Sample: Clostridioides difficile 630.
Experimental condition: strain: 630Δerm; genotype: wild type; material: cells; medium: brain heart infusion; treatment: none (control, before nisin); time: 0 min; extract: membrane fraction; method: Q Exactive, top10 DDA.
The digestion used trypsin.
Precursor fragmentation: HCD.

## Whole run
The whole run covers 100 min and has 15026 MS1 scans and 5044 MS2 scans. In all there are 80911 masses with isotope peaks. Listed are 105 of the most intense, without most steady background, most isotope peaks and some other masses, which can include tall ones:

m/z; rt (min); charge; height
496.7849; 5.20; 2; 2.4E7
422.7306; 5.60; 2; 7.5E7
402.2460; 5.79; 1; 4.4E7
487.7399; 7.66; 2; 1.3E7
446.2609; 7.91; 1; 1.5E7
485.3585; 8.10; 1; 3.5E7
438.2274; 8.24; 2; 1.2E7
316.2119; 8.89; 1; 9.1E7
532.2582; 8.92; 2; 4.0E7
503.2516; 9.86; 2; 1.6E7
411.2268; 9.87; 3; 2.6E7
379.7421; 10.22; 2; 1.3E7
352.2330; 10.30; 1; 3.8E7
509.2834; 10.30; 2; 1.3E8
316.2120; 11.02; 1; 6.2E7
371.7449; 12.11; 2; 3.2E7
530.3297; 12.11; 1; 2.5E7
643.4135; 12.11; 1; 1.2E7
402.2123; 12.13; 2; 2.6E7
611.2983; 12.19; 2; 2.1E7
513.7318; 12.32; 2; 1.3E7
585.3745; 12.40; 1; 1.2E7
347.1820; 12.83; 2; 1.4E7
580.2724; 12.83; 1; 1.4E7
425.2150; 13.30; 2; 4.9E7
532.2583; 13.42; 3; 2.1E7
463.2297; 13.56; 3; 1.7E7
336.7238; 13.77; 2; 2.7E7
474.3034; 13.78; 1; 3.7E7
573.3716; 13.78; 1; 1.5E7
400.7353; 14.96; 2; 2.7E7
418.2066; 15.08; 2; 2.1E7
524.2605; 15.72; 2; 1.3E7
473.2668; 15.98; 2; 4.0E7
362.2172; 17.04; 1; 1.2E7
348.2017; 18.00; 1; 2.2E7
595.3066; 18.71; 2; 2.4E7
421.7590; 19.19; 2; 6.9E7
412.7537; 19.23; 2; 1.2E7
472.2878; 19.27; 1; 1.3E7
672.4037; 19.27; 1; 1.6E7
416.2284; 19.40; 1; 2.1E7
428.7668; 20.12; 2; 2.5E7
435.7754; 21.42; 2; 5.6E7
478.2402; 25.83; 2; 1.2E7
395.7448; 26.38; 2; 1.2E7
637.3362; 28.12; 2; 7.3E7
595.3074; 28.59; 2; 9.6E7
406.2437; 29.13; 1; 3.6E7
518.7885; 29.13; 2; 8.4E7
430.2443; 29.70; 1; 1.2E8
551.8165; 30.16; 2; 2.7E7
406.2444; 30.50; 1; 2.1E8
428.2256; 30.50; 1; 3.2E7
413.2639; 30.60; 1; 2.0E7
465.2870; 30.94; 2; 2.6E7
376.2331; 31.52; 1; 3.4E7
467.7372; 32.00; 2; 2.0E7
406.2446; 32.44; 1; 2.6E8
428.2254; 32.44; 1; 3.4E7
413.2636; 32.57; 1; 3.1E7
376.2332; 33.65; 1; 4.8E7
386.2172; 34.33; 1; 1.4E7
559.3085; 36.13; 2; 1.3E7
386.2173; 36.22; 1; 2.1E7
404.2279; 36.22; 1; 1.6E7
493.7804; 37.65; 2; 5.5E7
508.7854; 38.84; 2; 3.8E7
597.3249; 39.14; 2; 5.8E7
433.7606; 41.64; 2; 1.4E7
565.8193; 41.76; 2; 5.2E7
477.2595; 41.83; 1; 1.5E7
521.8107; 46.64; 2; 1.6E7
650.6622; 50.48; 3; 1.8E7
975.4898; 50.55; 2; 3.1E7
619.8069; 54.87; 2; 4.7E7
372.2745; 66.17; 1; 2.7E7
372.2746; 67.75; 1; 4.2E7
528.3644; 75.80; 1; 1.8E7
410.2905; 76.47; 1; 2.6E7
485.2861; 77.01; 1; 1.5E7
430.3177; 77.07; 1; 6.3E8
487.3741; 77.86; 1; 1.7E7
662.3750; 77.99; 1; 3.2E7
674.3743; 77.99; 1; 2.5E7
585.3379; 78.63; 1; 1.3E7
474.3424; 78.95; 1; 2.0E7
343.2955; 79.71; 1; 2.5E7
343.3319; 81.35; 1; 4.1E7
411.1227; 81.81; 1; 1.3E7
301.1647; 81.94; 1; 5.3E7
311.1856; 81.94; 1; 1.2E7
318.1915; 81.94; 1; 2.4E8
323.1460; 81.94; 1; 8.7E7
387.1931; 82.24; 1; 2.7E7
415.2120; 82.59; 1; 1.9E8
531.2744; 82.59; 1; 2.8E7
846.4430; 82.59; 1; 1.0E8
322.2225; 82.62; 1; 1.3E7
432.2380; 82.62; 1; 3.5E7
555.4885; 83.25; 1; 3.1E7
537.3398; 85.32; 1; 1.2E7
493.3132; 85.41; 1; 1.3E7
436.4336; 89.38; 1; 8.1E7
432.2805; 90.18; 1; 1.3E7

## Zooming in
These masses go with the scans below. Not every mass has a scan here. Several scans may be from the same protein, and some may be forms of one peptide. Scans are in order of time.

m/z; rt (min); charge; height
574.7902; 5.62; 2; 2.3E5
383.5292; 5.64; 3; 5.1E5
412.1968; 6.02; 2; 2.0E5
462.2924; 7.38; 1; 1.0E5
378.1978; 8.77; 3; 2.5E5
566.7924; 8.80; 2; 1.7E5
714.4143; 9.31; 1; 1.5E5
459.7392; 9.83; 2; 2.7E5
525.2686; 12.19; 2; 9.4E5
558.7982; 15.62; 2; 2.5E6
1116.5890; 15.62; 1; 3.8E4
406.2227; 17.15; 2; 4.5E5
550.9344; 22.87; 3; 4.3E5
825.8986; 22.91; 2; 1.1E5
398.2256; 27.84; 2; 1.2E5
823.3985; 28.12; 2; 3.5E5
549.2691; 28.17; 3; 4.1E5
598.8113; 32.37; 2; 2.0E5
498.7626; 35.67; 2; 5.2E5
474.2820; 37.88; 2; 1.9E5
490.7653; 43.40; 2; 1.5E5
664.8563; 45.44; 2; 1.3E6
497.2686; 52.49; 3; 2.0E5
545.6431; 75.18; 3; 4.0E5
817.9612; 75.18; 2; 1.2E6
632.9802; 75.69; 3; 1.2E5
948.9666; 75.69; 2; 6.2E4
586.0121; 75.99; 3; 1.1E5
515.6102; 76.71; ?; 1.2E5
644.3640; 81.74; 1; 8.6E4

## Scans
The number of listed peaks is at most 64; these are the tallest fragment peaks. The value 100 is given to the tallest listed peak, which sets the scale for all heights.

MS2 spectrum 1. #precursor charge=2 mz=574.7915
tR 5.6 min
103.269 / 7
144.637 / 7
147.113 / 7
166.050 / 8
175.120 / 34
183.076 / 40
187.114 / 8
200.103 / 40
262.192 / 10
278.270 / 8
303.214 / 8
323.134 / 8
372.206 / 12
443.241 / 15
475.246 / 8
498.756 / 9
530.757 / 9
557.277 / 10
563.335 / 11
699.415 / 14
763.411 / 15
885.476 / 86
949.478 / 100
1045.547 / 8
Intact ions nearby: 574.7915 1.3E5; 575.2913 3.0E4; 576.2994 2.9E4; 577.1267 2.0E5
Sequence: AQGEAEM(+15.99)IKR, 99%
From: Band 7 domain-containing protein (CD630_08810, Q18A72)
Peak assignments: 175.12 (y1), 183.08 (b2-NH3), 200.10 (b2), 303.21 (y2), 443.24 (y8-CH4SO 2+), 475.25 (y8 2+), 530.76 (y9-NH3 2+), 563.34 (y4), 699.42 (y6-CH4SO), 763.41 (y6), 885.48 (y8-CH4SO), 949.48 (y8)

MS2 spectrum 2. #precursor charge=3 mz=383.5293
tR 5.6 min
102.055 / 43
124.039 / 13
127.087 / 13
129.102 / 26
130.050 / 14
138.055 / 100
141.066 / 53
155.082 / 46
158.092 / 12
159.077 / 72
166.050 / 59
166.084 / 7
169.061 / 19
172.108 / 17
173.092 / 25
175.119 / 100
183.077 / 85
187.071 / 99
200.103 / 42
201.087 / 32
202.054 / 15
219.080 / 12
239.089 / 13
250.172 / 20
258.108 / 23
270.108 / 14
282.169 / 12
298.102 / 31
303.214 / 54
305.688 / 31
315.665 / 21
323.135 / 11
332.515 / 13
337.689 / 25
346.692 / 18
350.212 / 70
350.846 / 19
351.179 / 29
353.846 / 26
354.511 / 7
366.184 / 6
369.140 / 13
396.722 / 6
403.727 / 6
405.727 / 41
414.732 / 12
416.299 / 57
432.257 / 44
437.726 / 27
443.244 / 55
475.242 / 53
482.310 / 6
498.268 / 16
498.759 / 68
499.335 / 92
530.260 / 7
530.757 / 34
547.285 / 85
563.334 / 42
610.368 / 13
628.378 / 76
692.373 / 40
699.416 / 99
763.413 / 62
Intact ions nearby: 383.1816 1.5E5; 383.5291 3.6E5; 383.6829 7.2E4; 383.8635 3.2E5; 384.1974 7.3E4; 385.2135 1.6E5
The same neutral mass as scan 1, in a different charge state and at about the same time. Shared peaks include that scan's b2, y1, y2, y4, y6 and y8 2+.
Sequence: AQGEAEM(+15.99)IKR, 99%
From: Band 7 domain-containing protein (CD630_08810, Q18A72)
Peak assignments: 102.06 (immonium E), 158.09 (y1-NH3), 172.11 (a2), 175.12 (y1), 183.08 (b2-NH3), 200.10 (b2), 250.17 (y4-CH4SO 2+), 258.11 (GEA internal), 282.17 (y4 2+), 303.21 (y2), 337.69 (y5-H2O 2+), 346.69 (y5 2+), 369.14 (b4-NH3), 416.30 (y3), 437.73 (y7-H2O 2+), 443.24 (y8-CH4SO 2+), 475.24 (y8 2+), 499.34 (y4-CH4SO), 530.76 (y9-NH3 2+), 563.33 (y4), 628.38 (y5-CH4SO), 692.37 (y5), 699.42 (y6-CH4SO), 763.41 (y6)

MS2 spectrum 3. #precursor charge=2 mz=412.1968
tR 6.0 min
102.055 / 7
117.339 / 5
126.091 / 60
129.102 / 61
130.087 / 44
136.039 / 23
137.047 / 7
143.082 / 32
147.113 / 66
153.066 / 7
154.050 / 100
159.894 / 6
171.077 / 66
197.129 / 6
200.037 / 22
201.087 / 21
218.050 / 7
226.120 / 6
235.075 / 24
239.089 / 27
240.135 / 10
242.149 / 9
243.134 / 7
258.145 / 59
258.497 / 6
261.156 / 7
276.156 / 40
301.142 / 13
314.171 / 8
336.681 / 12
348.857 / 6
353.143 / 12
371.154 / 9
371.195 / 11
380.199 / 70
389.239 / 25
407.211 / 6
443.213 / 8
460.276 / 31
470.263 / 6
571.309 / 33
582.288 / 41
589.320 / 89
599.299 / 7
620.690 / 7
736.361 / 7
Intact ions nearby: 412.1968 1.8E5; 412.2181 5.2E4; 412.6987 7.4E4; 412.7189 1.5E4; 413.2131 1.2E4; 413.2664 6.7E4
Sequence: SM(+15.99)EALEK, 99%
From: Band 7 domain-containing protein (CD630_08810, Q18A72)
Peak assignments: 102.06 (immonium E), 129.10 (y1-H2O), 130.09 (y1-NH3), 147.11 (y1), 171.08 (b2-CH4SO), 235.08 (b2), 258.15 (y2-H2O), 276.16 (y2), 314.17 (EAL internal), 371.15 (b4-CH4SO), 380.20 (precursor-CH4SO 2+), 389.24 (y3), 443.21 (EALE internal), 460.28 (y4), 571.31 (y5-H2O), 589.32 (y5), 736.36 (y6)

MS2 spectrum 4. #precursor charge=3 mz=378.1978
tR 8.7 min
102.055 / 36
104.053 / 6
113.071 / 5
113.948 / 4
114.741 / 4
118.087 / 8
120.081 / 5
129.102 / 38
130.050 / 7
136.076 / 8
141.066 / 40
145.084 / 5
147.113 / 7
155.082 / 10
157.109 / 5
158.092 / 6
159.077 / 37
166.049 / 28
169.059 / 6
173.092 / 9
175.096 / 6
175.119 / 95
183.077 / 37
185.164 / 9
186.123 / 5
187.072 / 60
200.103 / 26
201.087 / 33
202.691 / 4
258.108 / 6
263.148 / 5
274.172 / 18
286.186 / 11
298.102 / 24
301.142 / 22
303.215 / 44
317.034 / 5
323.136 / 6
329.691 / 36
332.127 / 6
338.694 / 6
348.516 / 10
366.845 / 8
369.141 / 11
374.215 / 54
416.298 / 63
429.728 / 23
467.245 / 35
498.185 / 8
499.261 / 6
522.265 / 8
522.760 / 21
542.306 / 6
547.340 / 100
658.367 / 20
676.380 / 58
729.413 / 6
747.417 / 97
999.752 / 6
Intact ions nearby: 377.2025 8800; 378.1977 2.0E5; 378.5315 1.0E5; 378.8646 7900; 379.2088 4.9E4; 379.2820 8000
Relative to scan 2, this peptide measures about 15.99 Da lighter. The peaks in common include that scan's b2, y1, y2 and y3. Shifted by that mass, divided by the ion's charge: scan 2's y4 to 547.34, y4 2+ to 274.17, y5 to 676.38, y5 2+ to 338.69, y6 to 747.42.
Sequence: AQGEAEMIKR, 99%
From: Band 7 domain-containing protein (CD630_08810, Q18A72)
Peak assignments: 102.06 (immonium E), 104.05 (immonium M), 157.11 (y1-H2O), 158.09 (y1-NH3), 159.08 (GE-CO internal), 169.06 (GE-H2O internal), 173.09 (EA-CO internal), 175.12 (y1), 183.08 (b2-NH3), 187.07 (GE internal), 200.10 (b2), 201.09 (EA internal), 258.11 (GEA internal), 274.17 (y4 2+), 286.19 (y2-NH3), 303.22 (y2), 329.69 (y5-H2O 2+), 332.13 (AEM internal), 338.69 (y5 2+), 369.14 (b4-NH3), 374.22 (y6 2+), 416.30 (y3), 429.73 (y7-H2O 2+), 467.25 (y8 2+), 522.27 (y9-H2O 2+), 522.76 (y9-NH3 2+), 547.34 (y4), 658.37 (y5-H2O), 676.38 (y5), 729.41 (y6-H2O), 747.42 (y6)

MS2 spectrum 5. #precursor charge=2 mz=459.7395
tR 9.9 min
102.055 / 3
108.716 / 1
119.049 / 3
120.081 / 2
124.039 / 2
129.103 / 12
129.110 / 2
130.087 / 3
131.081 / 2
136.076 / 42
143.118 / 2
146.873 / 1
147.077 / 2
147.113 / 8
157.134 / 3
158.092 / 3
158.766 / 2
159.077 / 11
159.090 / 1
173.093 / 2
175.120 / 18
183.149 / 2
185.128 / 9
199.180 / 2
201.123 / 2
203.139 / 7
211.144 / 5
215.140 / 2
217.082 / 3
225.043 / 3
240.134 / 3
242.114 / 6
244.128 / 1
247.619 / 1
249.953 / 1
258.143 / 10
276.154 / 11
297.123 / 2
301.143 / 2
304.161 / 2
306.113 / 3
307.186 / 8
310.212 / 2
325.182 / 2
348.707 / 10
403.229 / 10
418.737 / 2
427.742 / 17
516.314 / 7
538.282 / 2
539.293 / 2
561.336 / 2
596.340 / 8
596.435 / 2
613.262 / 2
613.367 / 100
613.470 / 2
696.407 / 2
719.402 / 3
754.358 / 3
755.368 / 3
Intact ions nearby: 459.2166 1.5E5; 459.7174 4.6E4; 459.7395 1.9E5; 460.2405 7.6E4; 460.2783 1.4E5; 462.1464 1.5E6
Sequence: TGM(+15.99)PLVER, 99%
From: Ion-translocating oxidoreductase complex subunit C (rnfC, Q18AZ5)
Peak assignments: 102.06 (immonium E), 131.08 (a2), 158.09 (y1-NH3), 159.08 (b2), 175.12 (y1), 183.15 (PL-CO internal), 211.14 (PL internal), 242.11 (b3-CH4SO), 304.16 (y2), 306.11 (b3), 307.19 (y5 2+), 310.21 (PLV internal), 403.23 (y3), 427.74 (precursor-CH4SO 2+), 516.31 (y4), 596.34 (y5-NH3), 613.37 (y5), 696.41 (y6-CH4SO)

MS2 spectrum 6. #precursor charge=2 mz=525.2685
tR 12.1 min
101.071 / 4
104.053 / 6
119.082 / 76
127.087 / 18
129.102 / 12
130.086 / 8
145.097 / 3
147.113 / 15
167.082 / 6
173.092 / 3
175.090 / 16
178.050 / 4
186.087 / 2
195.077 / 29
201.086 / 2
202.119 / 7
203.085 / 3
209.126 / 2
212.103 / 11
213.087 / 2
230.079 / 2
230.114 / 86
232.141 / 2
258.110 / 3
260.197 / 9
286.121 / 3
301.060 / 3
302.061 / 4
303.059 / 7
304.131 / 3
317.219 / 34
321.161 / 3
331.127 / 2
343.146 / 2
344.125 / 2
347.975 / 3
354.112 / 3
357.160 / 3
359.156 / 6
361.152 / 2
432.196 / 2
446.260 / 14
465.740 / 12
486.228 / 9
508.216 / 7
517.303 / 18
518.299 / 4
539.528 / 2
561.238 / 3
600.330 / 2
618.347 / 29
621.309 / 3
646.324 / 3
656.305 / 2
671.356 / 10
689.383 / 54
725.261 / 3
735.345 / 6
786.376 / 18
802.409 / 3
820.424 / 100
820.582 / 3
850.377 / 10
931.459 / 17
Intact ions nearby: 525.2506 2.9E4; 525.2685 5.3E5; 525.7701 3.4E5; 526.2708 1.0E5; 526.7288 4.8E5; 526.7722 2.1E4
Sequence: TQMATAEGLK, 99%
From: Band 7 domain-containing protein (CD630_08810, Q18A72)
Peak assignments: 101.07 (immonium Q), 104.05 (immonium M), 129.10 (y1-H2O), 130.09 (y1-NH3), 145.10 (AT-CO internal), 147.11 (y1), 173.09 (AT internal), 175.09 (MA-CO internal), 201.09 (AE internal), 202.12 (a2), 203.09 (MA internal), 212.10 (b2-H2O), 213.09 (b2-NH3), 230.11 (b2), 258.11 (AEG internal), 260.20 (y2), 286.12 (MAT-H2O internal), 304.13 (MAT internal), 317.22 (y3), 343.15 (b3-H2O), 344.13 (b3-NH3), 359.16 (TAEG internal), 361.15 (b3), 432.20 (b4), 446.26 (y4), 465.74 (y9-H2O 2+), 517.30 (y5), 600.33 (y6-H2O), 618.35 (y6), 689.38 (y7), 802.41 (y8-H2O), 820.42 (y8), 931.46 (y9-NH3)

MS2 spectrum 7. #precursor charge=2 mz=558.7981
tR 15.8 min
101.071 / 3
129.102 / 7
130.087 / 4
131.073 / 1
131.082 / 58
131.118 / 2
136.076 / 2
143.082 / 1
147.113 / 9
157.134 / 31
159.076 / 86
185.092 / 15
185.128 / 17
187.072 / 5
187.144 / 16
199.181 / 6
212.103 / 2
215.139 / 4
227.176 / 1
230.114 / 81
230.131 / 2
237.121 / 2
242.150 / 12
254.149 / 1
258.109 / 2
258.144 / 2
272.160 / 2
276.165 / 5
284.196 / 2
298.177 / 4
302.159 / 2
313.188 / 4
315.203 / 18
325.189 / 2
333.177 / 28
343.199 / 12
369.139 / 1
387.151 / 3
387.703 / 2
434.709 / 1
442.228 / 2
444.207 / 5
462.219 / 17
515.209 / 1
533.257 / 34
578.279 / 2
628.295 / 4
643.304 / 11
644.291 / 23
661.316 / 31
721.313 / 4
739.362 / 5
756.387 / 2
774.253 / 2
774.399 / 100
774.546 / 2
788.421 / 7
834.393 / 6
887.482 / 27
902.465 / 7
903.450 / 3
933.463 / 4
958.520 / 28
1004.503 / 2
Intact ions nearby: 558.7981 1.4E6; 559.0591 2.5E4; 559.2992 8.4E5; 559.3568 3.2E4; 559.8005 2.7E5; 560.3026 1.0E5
Sequence: SAAILQAEGEK, 99%
From: Band 7 domain-containing protein (CD630_08810, Q18A72)
Peak assignments: 101.07 (immonium Q), 129.10 (y1-H2O), 130.09 (y1-NH3), 131.08 (a2), 143.08 (AA internal), 147.11 (y1), 157.13 (AI-CO internal), 159.08 (b2), 185.13 (AI internal), 187.07 (EG internal), 199.18 (IL-CO internal), 212.10 (b3-H2O), 227.18 (IL internal), 230.11 (b3), 242.15 (LQ internal), 258.11 (AEG internal), 258.14 (y2-H2O), 313.19 (LQA internal), 315.20 (a4), 325.19 (b4-H2O), 333.18 (y3), 343.20 (b4), 387.15 (AEGE internal), 387.70 (y7 2+), 442.23 (LQAE internal), 444.21 (y4-H2O), 462.22 (y4), 533.26 (y5), 643.30 (y6-H2O), 644.29 (y6-NH3), 661.32 (y6), 756.39 (y7-H2O), 774.40 (y7), 887.48 (y8), 958.52 (y9)

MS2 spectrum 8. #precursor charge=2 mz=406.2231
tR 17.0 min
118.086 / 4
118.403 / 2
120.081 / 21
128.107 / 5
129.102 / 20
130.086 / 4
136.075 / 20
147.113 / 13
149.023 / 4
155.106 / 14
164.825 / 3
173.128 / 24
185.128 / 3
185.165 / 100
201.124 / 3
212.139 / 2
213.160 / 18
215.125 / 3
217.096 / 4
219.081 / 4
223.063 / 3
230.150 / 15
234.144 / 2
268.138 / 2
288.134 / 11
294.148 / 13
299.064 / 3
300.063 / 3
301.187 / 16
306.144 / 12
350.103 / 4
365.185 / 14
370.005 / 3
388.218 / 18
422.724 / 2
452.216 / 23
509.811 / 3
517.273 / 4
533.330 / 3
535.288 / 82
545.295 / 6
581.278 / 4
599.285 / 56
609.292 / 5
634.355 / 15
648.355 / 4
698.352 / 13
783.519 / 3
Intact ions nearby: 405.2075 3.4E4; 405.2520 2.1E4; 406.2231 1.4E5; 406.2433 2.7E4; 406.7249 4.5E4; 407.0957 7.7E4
Sequence: LVFSAM(+15.99)K, 99%
From: Band 7 domain-containing protein (CD630_08810, Q18A72)
Peak assignments: 120.08 (immonium F), 129.10 (y1-H2O), 130.09 (y1-NH3), 147.11 (y1), 185.17 (a2), 213.16 (b2), 219.08 (AM(+15.99) internal), 230.15 (y2-CH4SO), 288.13 (FSA-H2O internal), 294.15 (y2), 301.19 (y3-CH4SO), 306.14 (FSA internal), 365.19 (y3), 388.22 (y4-CH4SO), 452.22 (y4), 535.29 (y5-CH4SO), 581.28 (y5-H2O), 599.29 (y5), 634.36 (y6-CH4SO), 698.35 (y6)

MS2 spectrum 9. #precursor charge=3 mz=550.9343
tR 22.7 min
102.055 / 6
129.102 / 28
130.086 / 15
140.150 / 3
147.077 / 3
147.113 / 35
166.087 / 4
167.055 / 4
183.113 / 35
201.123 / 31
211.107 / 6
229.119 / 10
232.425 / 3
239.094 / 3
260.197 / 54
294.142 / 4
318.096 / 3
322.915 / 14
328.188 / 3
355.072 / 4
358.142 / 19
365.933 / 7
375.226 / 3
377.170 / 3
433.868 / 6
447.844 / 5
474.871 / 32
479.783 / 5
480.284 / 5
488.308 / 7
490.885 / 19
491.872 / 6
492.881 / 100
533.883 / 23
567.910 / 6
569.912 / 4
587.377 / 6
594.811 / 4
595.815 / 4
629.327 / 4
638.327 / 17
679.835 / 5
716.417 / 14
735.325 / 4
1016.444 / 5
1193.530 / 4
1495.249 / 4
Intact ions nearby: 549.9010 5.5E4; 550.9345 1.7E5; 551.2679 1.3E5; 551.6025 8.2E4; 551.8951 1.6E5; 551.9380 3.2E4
Sequence: EVM(+15.99)SDDNKEVLDIK, 99%
From: Band 7 domain-containing protein (CD630_08810, Q18A72)
Peak assignments: 102.06 (a1), 129.10 (y1-H2O), 130.09 (y1-NH3), 147.11 (y1), 201.12 (a2), 211.11 (b2-H2O), 229.12 (b2), 260.20 (y2), 318.10 (SDD internal), 328.19 (VLD internal), 358.14 (b3-H2O), 375.23 (y3), 479.78 (y8 2+), 480.28 (y8 2+ isotope), 488.31 (y4), 587.38 (y5), 594.81 (y10 2+), 629.33 (y11-H2O 2+), 638.33 (y11 2+), 716.42 (y6)

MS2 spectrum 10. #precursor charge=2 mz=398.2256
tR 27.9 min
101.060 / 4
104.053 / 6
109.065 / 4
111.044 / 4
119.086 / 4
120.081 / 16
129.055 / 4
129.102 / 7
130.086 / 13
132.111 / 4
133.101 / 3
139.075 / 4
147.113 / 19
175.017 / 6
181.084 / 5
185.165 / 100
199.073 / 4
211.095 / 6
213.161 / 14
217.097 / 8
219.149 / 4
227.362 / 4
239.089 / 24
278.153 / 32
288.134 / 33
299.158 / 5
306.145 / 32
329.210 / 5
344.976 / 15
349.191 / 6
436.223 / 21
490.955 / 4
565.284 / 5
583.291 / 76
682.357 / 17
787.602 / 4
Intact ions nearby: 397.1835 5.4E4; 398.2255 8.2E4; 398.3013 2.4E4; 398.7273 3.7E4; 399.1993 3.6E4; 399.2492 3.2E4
Against scan 8, the neutral mass is about 16.00 Da lighter. The peaks in common include scan 8's b2 and y1. Moved by the same mass: scan 8's y2 to 278.15, y3 to 349.19, y4 to 436.22, y5 to 583.29, y6 to 682.36.
Sequence: LVFSAMK, 99%
From: Band 7 domain-containing protein (CD630_08810, Q18A72)
Peak assignments: 104.05 (immonium M), 120.08 (immonium F), 129.10 (y1-H2O), 130.09 (y1-NH3), 147.11 (y1), 185.17 (a2), 213.16 (b2), 278.15 (y2), 288.13 (FSA-H2O internal), 306.15 (FSA internal), 349.19 (y3), 436.22 (y4), 565.28 (y5-H2O), 583.29 (y5), 682.36 (y6)

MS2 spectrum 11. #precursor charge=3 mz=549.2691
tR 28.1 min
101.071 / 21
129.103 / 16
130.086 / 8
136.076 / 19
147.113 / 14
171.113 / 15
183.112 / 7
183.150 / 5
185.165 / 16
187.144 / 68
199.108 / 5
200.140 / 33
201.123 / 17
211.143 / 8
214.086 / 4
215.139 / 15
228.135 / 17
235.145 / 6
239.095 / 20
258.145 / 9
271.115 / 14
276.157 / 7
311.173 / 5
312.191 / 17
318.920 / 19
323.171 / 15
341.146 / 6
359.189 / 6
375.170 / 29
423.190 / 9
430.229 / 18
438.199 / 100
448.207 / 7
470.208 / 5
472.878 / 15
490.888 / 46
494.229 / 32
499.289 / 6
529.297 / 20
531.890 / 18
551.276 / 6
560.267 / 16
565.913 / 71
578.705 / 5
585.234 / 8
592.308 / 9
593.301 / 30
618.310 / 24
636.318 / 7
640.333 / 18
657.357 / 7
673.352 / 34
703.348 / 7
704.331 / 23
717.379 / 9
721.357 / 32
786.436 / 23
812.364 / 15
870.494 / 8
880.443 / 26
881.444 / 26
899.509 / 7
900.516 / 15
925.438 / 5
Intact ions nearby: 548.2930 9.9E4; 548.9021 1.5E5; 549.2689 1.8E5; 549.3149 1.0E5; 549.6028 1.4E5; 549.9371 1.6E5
Sequence: NIM(+15.99)PPQDIQVAM(+15.99)EK, 99%
From: Band 7 domain-containing protein (CD630_08810, Q18A72)
Peak assignments: 101.07 (immonium Q), 129.10 (y1-H2O), 130.09 (y1-NH3), 147.11 (y1), 200.14 (a2), 228.14 (b2), 258.15 (y2-H2O), 276.16 (y2), 311.17 (b3-CH4SO), 323.17 (PPQ internal), 341.15 (PQD internal), 375.17 (b3), 423.19 (y3), 430.23 (y4-CH4SO), 438.20 (PPQD internal), 470.21 (M(+15.99)PPQ internal), 494.23 (y4), 529.30 (y5-CH4SO), 593.30 (y5), 636.32 (y11 2+), 657.36 (y6-CH4SO), 703.35 (y6-H2O), 704.33 (y6-NH3), 721.36 (y6), 812.36 (b7), 925.44 (b8)

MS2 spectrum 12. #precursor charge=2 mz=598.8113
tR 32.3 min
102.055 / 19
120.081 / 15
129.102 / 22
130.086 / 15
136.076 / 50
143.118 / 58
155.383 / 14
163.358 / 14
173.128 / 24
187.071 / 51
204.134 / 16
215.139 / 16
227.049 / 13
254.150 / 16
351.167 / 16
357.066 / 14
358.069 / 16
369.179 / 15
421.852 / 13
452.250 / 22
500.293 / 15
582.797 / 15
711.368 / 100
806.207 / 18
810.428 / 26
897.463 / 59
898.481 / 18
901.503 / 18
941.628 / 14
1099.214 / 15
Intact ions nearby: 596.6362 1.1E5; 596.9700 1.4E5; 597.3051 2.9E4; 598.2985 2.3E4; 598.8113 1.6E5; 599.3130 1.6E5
Sequence: EGISVGTTTFGK, 99%
From: Carboxy-terminal protease (CD630_34550, Q180V3)
Peak assignments: 102.06 (a1), 120.08 (immonium F), 129.10 (y1-H2O), 130.09 (y1-NH3), 187.07 (b2), 204.13 (y2), 369.18 (b4-H2O), 452.25 (y4), 711.37 (y7), 810.43 (y8), 897.46 (y9)

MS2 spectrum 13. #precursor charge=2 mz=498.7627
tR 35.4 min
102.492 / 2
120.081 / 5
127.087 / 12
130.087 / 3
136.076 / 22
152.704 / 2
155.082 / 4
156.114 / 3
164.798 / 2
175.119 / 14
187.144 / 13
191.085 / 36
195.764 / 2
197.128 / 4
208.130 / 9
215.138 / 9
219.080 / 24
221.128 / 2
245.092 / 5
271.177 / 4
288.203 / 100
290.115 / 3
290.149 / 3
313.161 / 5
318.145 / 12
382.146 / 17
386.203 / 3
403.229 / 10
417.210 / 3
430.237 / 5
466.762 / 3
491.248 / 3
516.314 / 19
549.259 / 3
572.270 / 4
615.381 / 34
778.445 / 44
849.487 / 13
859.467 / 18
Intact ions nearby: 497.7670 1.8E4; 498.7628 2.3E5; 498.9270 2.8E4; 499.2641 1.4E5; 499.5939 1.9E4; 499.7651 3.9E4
Sequence: M(+15.99)AYVIDLR, 99%
From: Band 7 domain-containing protein (CD630_08810, Q18A72)
Peak assignments: 136.08 (immonium Y), 155.08 (b2-CH4SO), 175.12 (y1), 191.09 (a2), 219.08 (b2), 271.18 (y2-NH3), 288.20 (y2), 318.15 (b3-CH4SO), 382.15 (b3), 386.20 (y3-NH3), 403.23 (y3), 417.21 (b4-CH4SO), 466.76 (precursor-CH4SO 2+), 491.25 (YVID internal), 516.31 (y4), 615.38 (y5), 778.45 (y6), 849.49 (y7)

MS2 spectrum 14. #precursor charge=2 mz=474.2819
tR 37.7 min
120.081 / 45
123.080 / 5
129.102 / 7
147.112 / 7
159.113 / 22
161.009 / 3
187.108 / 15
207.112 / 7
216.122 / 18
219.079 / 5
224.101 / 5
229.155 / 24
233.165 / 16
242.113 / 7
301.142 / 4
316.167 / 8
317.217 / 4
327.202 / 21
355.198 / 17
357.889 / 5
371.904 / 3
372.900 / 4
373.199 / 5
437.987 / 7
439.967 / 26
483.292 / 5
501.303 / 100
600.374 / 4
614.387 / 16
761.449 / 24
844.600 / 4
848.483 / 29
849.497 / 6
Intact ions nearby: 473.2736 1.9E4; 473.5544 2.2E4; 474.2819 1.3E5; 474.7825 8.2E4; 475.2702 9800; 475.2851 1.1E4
Sequence: VSFIPSGIK, 99%
From: Membrane protein (CD630_05730, Q189B6)
Peak assignments: 120.08 (immonium F), 129.10 (y1-H2O), 147.11 (y1), 159.11 (a2), 187.11 (b2), 224.10 (PSG-H2O internal), 242.11 (PSG internal), 316.17 (b3-H2O), 317.22 (y3), 355.20 (IPSG internal), 483.29 (y5-H2O), 501.30 (y5), 614.39 (y6), 761.45 (y7), 848.48 (y8)

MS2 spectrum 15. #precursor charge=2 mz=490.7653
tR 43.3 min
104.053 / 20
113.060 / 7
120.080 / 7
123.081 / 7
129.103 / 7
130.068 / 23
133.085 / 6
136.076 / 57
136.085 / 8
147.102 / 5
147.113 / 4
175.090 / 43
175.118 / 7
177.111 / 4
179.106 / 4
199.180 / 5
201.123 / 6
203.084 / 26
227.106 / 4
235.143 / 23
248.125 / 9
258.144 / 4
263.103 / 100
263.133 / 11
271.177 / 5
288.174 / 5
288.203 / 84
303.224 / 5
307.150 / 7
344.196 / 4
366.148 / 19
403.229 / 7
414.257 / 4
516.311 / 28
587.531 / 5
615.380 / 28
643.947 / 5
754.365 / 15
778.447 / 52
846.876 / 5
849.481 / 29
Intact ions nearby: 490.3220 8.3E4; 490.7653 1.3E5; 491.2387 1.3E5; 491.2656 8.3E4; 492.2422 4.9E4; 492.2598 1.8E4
Against scan 13, the neutral mass is about 15.99 Da lighter. The peaks in common include that scan's y1, y2, y3, y4, y5, y6 and y7. Moved by the same mass: scan 13's b2 to 203.08, b3 to 366.15.
Sequence: MAYVIDLR, 99%
From: Band 7 domain-containing protein (CD630_08810, Q18A72)
Peak assignments: 104.05 (immonium M), 136.08 (immonium Y), 175.09 (a2), 175.12 (y1), 203.08 (b2), 271.18 (y2-NH3), 288.20 (y2), 366.15 (b3), 403.23 (y3), 516.31 (y4), 615.38 (y5), 778.45 (y6), 849.48 (y7)

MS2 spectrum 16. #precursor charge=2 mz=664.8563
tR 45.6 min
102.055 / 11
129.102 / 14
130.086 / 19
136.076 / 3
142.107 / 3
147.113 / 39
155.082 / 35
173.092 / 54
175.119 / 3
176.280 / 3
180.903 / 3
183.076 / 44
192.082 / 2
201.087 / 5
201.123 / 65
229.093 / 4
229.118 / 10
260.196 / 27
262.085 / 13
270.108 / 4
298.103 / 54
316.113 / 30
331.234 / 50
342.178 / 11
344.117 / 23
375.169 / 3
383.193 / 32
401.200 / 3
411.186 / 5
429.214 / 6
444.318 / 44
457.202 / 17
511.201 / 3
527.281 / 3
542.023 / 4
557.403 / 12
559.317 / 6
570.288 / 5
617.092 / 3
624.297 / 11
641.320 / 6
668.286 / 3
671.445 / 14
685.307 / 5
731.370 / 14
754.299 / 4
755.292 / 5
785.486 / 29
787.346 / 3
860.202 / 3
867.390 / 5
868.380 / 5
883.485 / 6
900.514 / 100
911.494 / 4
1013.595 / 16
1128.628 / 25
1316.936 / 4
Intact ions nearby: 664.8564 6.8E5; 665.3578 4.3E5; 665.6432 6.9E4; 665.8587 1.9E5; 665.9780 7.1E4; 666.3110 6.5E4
Sequence: EADIDNNILALK, 99%
From: Band 7 domain-containing protein (CD630_08810, Q18A72)
Peak assignments: 102.06 (a1), 129.10 (y1-H2O), 130.09 (y1-NH3), 147.11 (y1), 173.09 (a2), 183.08 (b2-H2O), 201.09 (b2), 201.12 (DI-CO internal), 229.09 (NN internal), 229.12 (DI internal), 260.20 (y2), 298.10 (b3-H2O), 316.11 (b3), 331.23 (y3), 342.18 (NNI internal), 344.12 (DNN internal), 411.19 (b4-H2O), 444.32 (y4), 457.20 (IDNN internal), 557.40 (y5), 671.45 (y6), 754.30 (b7-H2O), 785.49 (y7), 867.39 (b8-H2O), 883.49 (y8-NH3), 900.51 (y8), 1013.60 (y9), 1128.63 (y10)

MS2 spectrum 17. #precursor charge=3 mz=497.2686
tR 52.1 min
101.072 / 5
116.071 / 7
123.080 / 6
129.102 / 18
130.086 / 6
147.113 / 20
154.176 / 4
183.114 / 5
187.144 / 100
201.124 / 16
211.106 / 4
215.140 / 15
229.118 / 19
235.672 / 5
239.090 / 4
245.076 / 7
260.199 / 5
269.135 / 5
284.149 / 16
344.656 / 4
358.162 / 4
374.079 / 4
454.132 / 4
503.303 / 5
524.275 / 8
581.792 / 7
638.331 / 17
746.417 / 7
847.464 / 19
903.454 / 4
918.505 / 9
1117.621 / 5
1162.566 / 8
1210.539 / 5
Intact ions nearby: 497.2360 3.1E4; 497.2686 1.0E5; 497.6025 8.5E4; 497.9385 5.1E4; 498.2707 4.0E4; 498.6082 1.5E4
Sequence: TILDEATDKWGIK, 99%
From: Band 7 domain-containing protein (CD630_08810, Q18A72)
Peak assignments: 129.10 (y1-H2O), 130.09 (y1-NH3), 147.11 (y1), 187.14 (a2), 201.12 (LD-CO internal), 215.14 (b2), 229.12 (LD internal), 245.08 (DE internal), 260.20 (y2), 358.16 (LDE internal), 503.30 (y4), 524.28 (y9 2+), 581.79 (y10 2+), 638.33 (y11 2+), 746.42 (y6), 847.46 (y7), 918.51 (y8), 1162.57 (y10)

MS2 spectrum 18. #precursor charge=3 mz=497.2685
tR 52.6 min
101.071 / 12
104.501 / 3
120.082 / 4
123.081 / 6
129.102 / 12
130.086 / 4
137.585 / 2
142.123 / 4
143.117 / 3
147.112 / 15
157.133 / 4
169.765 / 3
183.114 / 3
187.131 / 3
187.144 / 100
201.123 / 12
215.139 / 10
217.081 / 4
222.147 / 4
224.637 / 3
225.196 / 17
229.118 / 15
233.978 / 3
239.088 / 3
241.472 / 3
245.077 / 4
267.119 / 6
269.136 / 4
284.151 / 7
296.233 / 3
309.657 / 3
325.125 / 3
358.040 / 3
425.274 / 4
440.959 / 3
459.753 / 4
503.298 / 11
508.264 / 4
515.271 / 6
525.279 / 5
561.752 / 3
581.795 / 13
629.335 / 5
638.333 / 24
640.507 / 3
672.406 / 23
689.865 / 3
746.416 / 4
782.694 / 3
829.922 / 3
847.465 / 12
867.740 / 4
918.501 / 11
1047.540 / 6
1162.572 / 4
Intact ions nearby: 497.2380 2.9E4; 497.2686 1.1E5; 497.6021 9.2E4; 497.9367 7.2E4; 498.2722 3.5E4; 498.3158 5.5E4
The same precursor as scan 17. Shared peaks include that scan's y1, y4, y6, y7, y8, y10, y10 2+ and y11 2+.
Sequence: TILDEATDKWGIK, 99%
From: Band 7 domain-containing protein (CD630_08810, Q18A72)
Peak assignments: 129.10 (y1-H2O), 130.09 (y1-NH3), 147.11 (y1), 187.14 (a2), 201.12 (LD-CO internal), 215.14 (b2), 217.08 (TD internal), 229.12 (LD internal), 245.08 (DE internal), 459.75 (y8 2+), 503.30 (y4), 515.27 (y9-H2O 2+), 581.80 (y10 2+), 629.34 (y11-H2O 2+), 638.33 (y11 2+), 746.42 (y6), 847.47 (y7), 918.50 (y8), 1047.54 (y9), 1162.57 (y10)

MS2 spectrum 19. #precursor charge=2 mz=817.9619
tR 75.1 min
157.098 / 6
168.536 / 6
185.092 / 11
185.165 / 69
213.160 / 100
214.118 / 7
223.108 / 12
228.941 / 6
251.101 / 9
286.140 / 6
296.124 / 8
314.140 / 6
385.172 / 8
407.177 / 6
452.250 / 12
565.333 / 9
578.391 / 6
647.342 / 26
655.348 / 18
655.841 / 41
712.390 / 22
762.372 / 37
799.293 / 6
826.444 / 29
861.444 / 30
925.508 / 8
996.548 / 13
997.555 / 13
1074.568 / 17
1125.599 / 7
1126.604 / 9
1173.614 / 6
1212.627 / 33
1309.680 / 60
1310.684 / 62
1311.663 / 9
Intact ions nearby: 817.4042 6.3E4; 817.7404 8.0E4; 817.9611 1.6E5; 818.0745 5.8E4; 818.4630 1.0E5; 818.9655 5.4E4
Sequence: LVLPSEAVNFLGTFK, 99%
From: Band 7 domain-containing protein (CD630_08810, Q18A72)
Peak assignments: 157.10 (PS-CO internal), 185.09 (PS internal), 185.17 (a2), 213.16 (b2), 214.12 (VN internal), 385.17 (PSEA internal), 452.25 (y4), 565.33 (y5), 655.35 (y12 2+), 826.44 (y7), 925.51 (y8), 996.55 (y9), 997.56 (y9 isotope), 1125.60 (y10), 1126.60 (y10 isotope), 1212.63 (y11), 1309.68 (y12), 1310.68 (y12 isotope)

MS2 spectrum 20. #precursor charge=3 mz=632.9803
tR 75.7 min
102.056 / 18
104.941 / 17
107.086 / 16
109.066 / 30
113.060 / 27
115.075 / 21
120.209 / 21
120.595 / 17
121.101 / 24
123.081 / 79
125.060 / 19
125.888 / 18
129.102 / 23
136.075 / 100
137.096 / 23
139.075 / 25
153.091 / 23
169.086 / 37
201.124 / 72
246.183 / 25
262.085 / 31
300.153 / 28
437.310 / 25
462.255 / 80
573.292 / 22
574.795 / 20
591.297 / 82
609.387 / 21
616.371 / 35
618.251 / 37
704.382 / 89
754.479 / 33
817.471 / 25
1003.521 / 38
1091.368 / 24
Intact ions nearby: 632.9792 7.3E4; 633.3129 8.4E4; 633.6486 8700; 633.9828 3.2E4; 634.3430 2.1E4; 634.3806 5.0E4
Sequence: NM(+15.99)IQDYLGEIIESEVK, 99%
From: Membrane protein (CD630_05730, Q189B6)
Peak assignments: 102.06 (immonium E), 129.10 (y1-H2O), 136.08 (immonium Y), 246.18 (y2), 262.09 (b2), 300.15 (LGE internal), 462.26 (y4), 573.29 (y5-H2O), 591.30 (y5), 618.25 (b5), 704.38 (y6), 817.47 (y7), 1003.52 (y9)

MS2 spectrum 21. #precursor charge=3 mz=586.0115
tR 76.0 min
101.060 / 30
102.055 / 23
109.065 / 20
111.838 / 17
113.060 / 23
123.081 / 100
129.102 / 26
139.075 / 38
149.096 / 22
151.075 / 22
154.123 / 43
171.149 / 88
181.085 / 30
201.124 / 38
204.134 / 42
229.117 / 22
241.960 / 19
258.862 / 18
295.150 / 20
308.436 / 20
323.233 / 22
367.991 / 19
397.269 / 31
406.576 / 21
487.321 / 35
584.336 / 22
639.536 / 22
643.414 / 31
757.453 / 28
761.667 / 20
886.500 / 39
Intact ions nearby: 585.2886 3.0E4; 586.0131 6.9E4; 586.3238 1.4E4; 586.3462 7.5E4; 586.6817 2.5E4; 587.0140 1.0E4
Sequence: unidentified

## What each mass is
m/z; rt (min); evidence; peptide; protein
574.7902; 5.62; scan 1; AQGEAEM(+15.99)IKR; Band 7 domain-containing protein (Q18A72)
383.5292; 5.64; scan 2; AQGEAEM(+15.99)IKR; Band 7 domain-containing protein (Q18A72)
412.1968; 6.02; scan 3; SM(+15.99)EALEK; Band 7 domain-containing protein (Q18A72)
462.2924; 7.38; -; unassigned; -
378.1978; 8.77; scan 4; AQGEAEMIKR; Band 7 domain-containing protein (Q18A72)
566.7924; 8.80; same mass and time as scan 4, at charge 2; AQGEAEMIKR; Band 7 domain-containing protein (Q18A72)
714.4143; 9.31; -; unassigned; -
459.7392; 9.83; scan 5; TGM(+15.99)PLVER; rnfC
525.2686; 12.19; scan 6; TQMATAEGLK; Band 7 domain-containing protein (Q18A72)
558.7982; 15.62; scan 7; SAAILQAEGEK; Band 7 domain-containing protein (Q18A72)
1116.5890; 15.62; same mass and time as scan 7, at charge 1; SAAILQAEGEK; Band 7 domain-containing protein (Q18A72)
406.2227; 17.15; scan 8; LVFSAM(+15.99)K; Band 7 domain-containing protein (Q18A72)
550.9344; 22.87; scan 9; EVM(+15.99)SDDNKEVLDIK; Band 7 domain-containing protein (Q18A72)
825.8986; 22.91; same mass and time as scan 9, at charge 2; EVM(+15.99)SDDNKEVLDIK; Band 7 domain-containing protein (Q18A72)
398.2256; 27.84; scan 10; LVFSAMK; Band 7 domain-containing protein (Q18A72)
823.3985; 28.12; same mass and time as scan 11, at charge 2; NIM(+15.99)PPQDIQVAM(+15.99)EK; Band 7 domain-containing protein (Q18A72)
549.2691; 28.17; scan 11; NIM(+15.99)PPQDIQVAM(+15.99)EK; Band 7 domain-containing protein (Q18A72)
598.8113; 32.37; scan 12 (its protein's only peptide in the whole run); EGISVGTTTFGK; Carboxy-terminal protease (Q180V3) (rests on one peptide)
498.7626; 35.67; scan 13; M(+15.99)AYVIDLR; Band 7 domain-containing protein (Q18A72)
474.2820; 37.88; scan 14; VSFIPSGIK; Membrane protein (Q189B6)
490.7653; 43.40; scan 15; MAYVIDLR; Band 7 domain-containing protein (Q18A72)
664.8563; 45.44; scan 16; EADIDNNILALK; Band 7 domain-containing protein (Q18A72)
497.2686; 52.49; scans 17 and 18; TILDEATDKWGIK; Band 7 domain-containing protein (Q18A72)
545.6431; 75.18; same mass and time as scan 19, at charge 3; LVLPSEAVNFLGTFK; Band 7 domain-containing protein (Q18A72)
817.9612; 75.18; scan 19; LVLPSEAVNFLGTFK; Band 7 domain-containing protein (Q18A72)
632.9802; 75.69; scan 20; NM(+15.99)IQDYLGEIIESEVK; Membrane protein (Q189B6)
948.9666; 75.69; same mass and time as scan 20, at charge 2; NM(+15.99)IQDYLGEIIESEVK; Membrane protein (Q189B6)
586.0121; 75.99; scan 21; unassigned; -
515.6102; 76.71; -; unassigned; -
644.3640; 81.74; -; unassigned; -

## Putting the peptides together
- Scans 1, 2, 3, 4, 6, 7, 8, 9, 10, 11, 13, 15, 16, 17, 18 and 19: 11 peptides of Band 7 domain-containing protein (CD630_08810, Q18A72). These scans cover residues 58-65, 144-156, 164-177, 197-207, 251-296, 305-319 and 323-336 of its 347 residues.
- Scans 14 and 20: 2 peptides of Membrane protein (CD630_05730, Q189B6). These scans cover residues 103-127 of its 200 residues.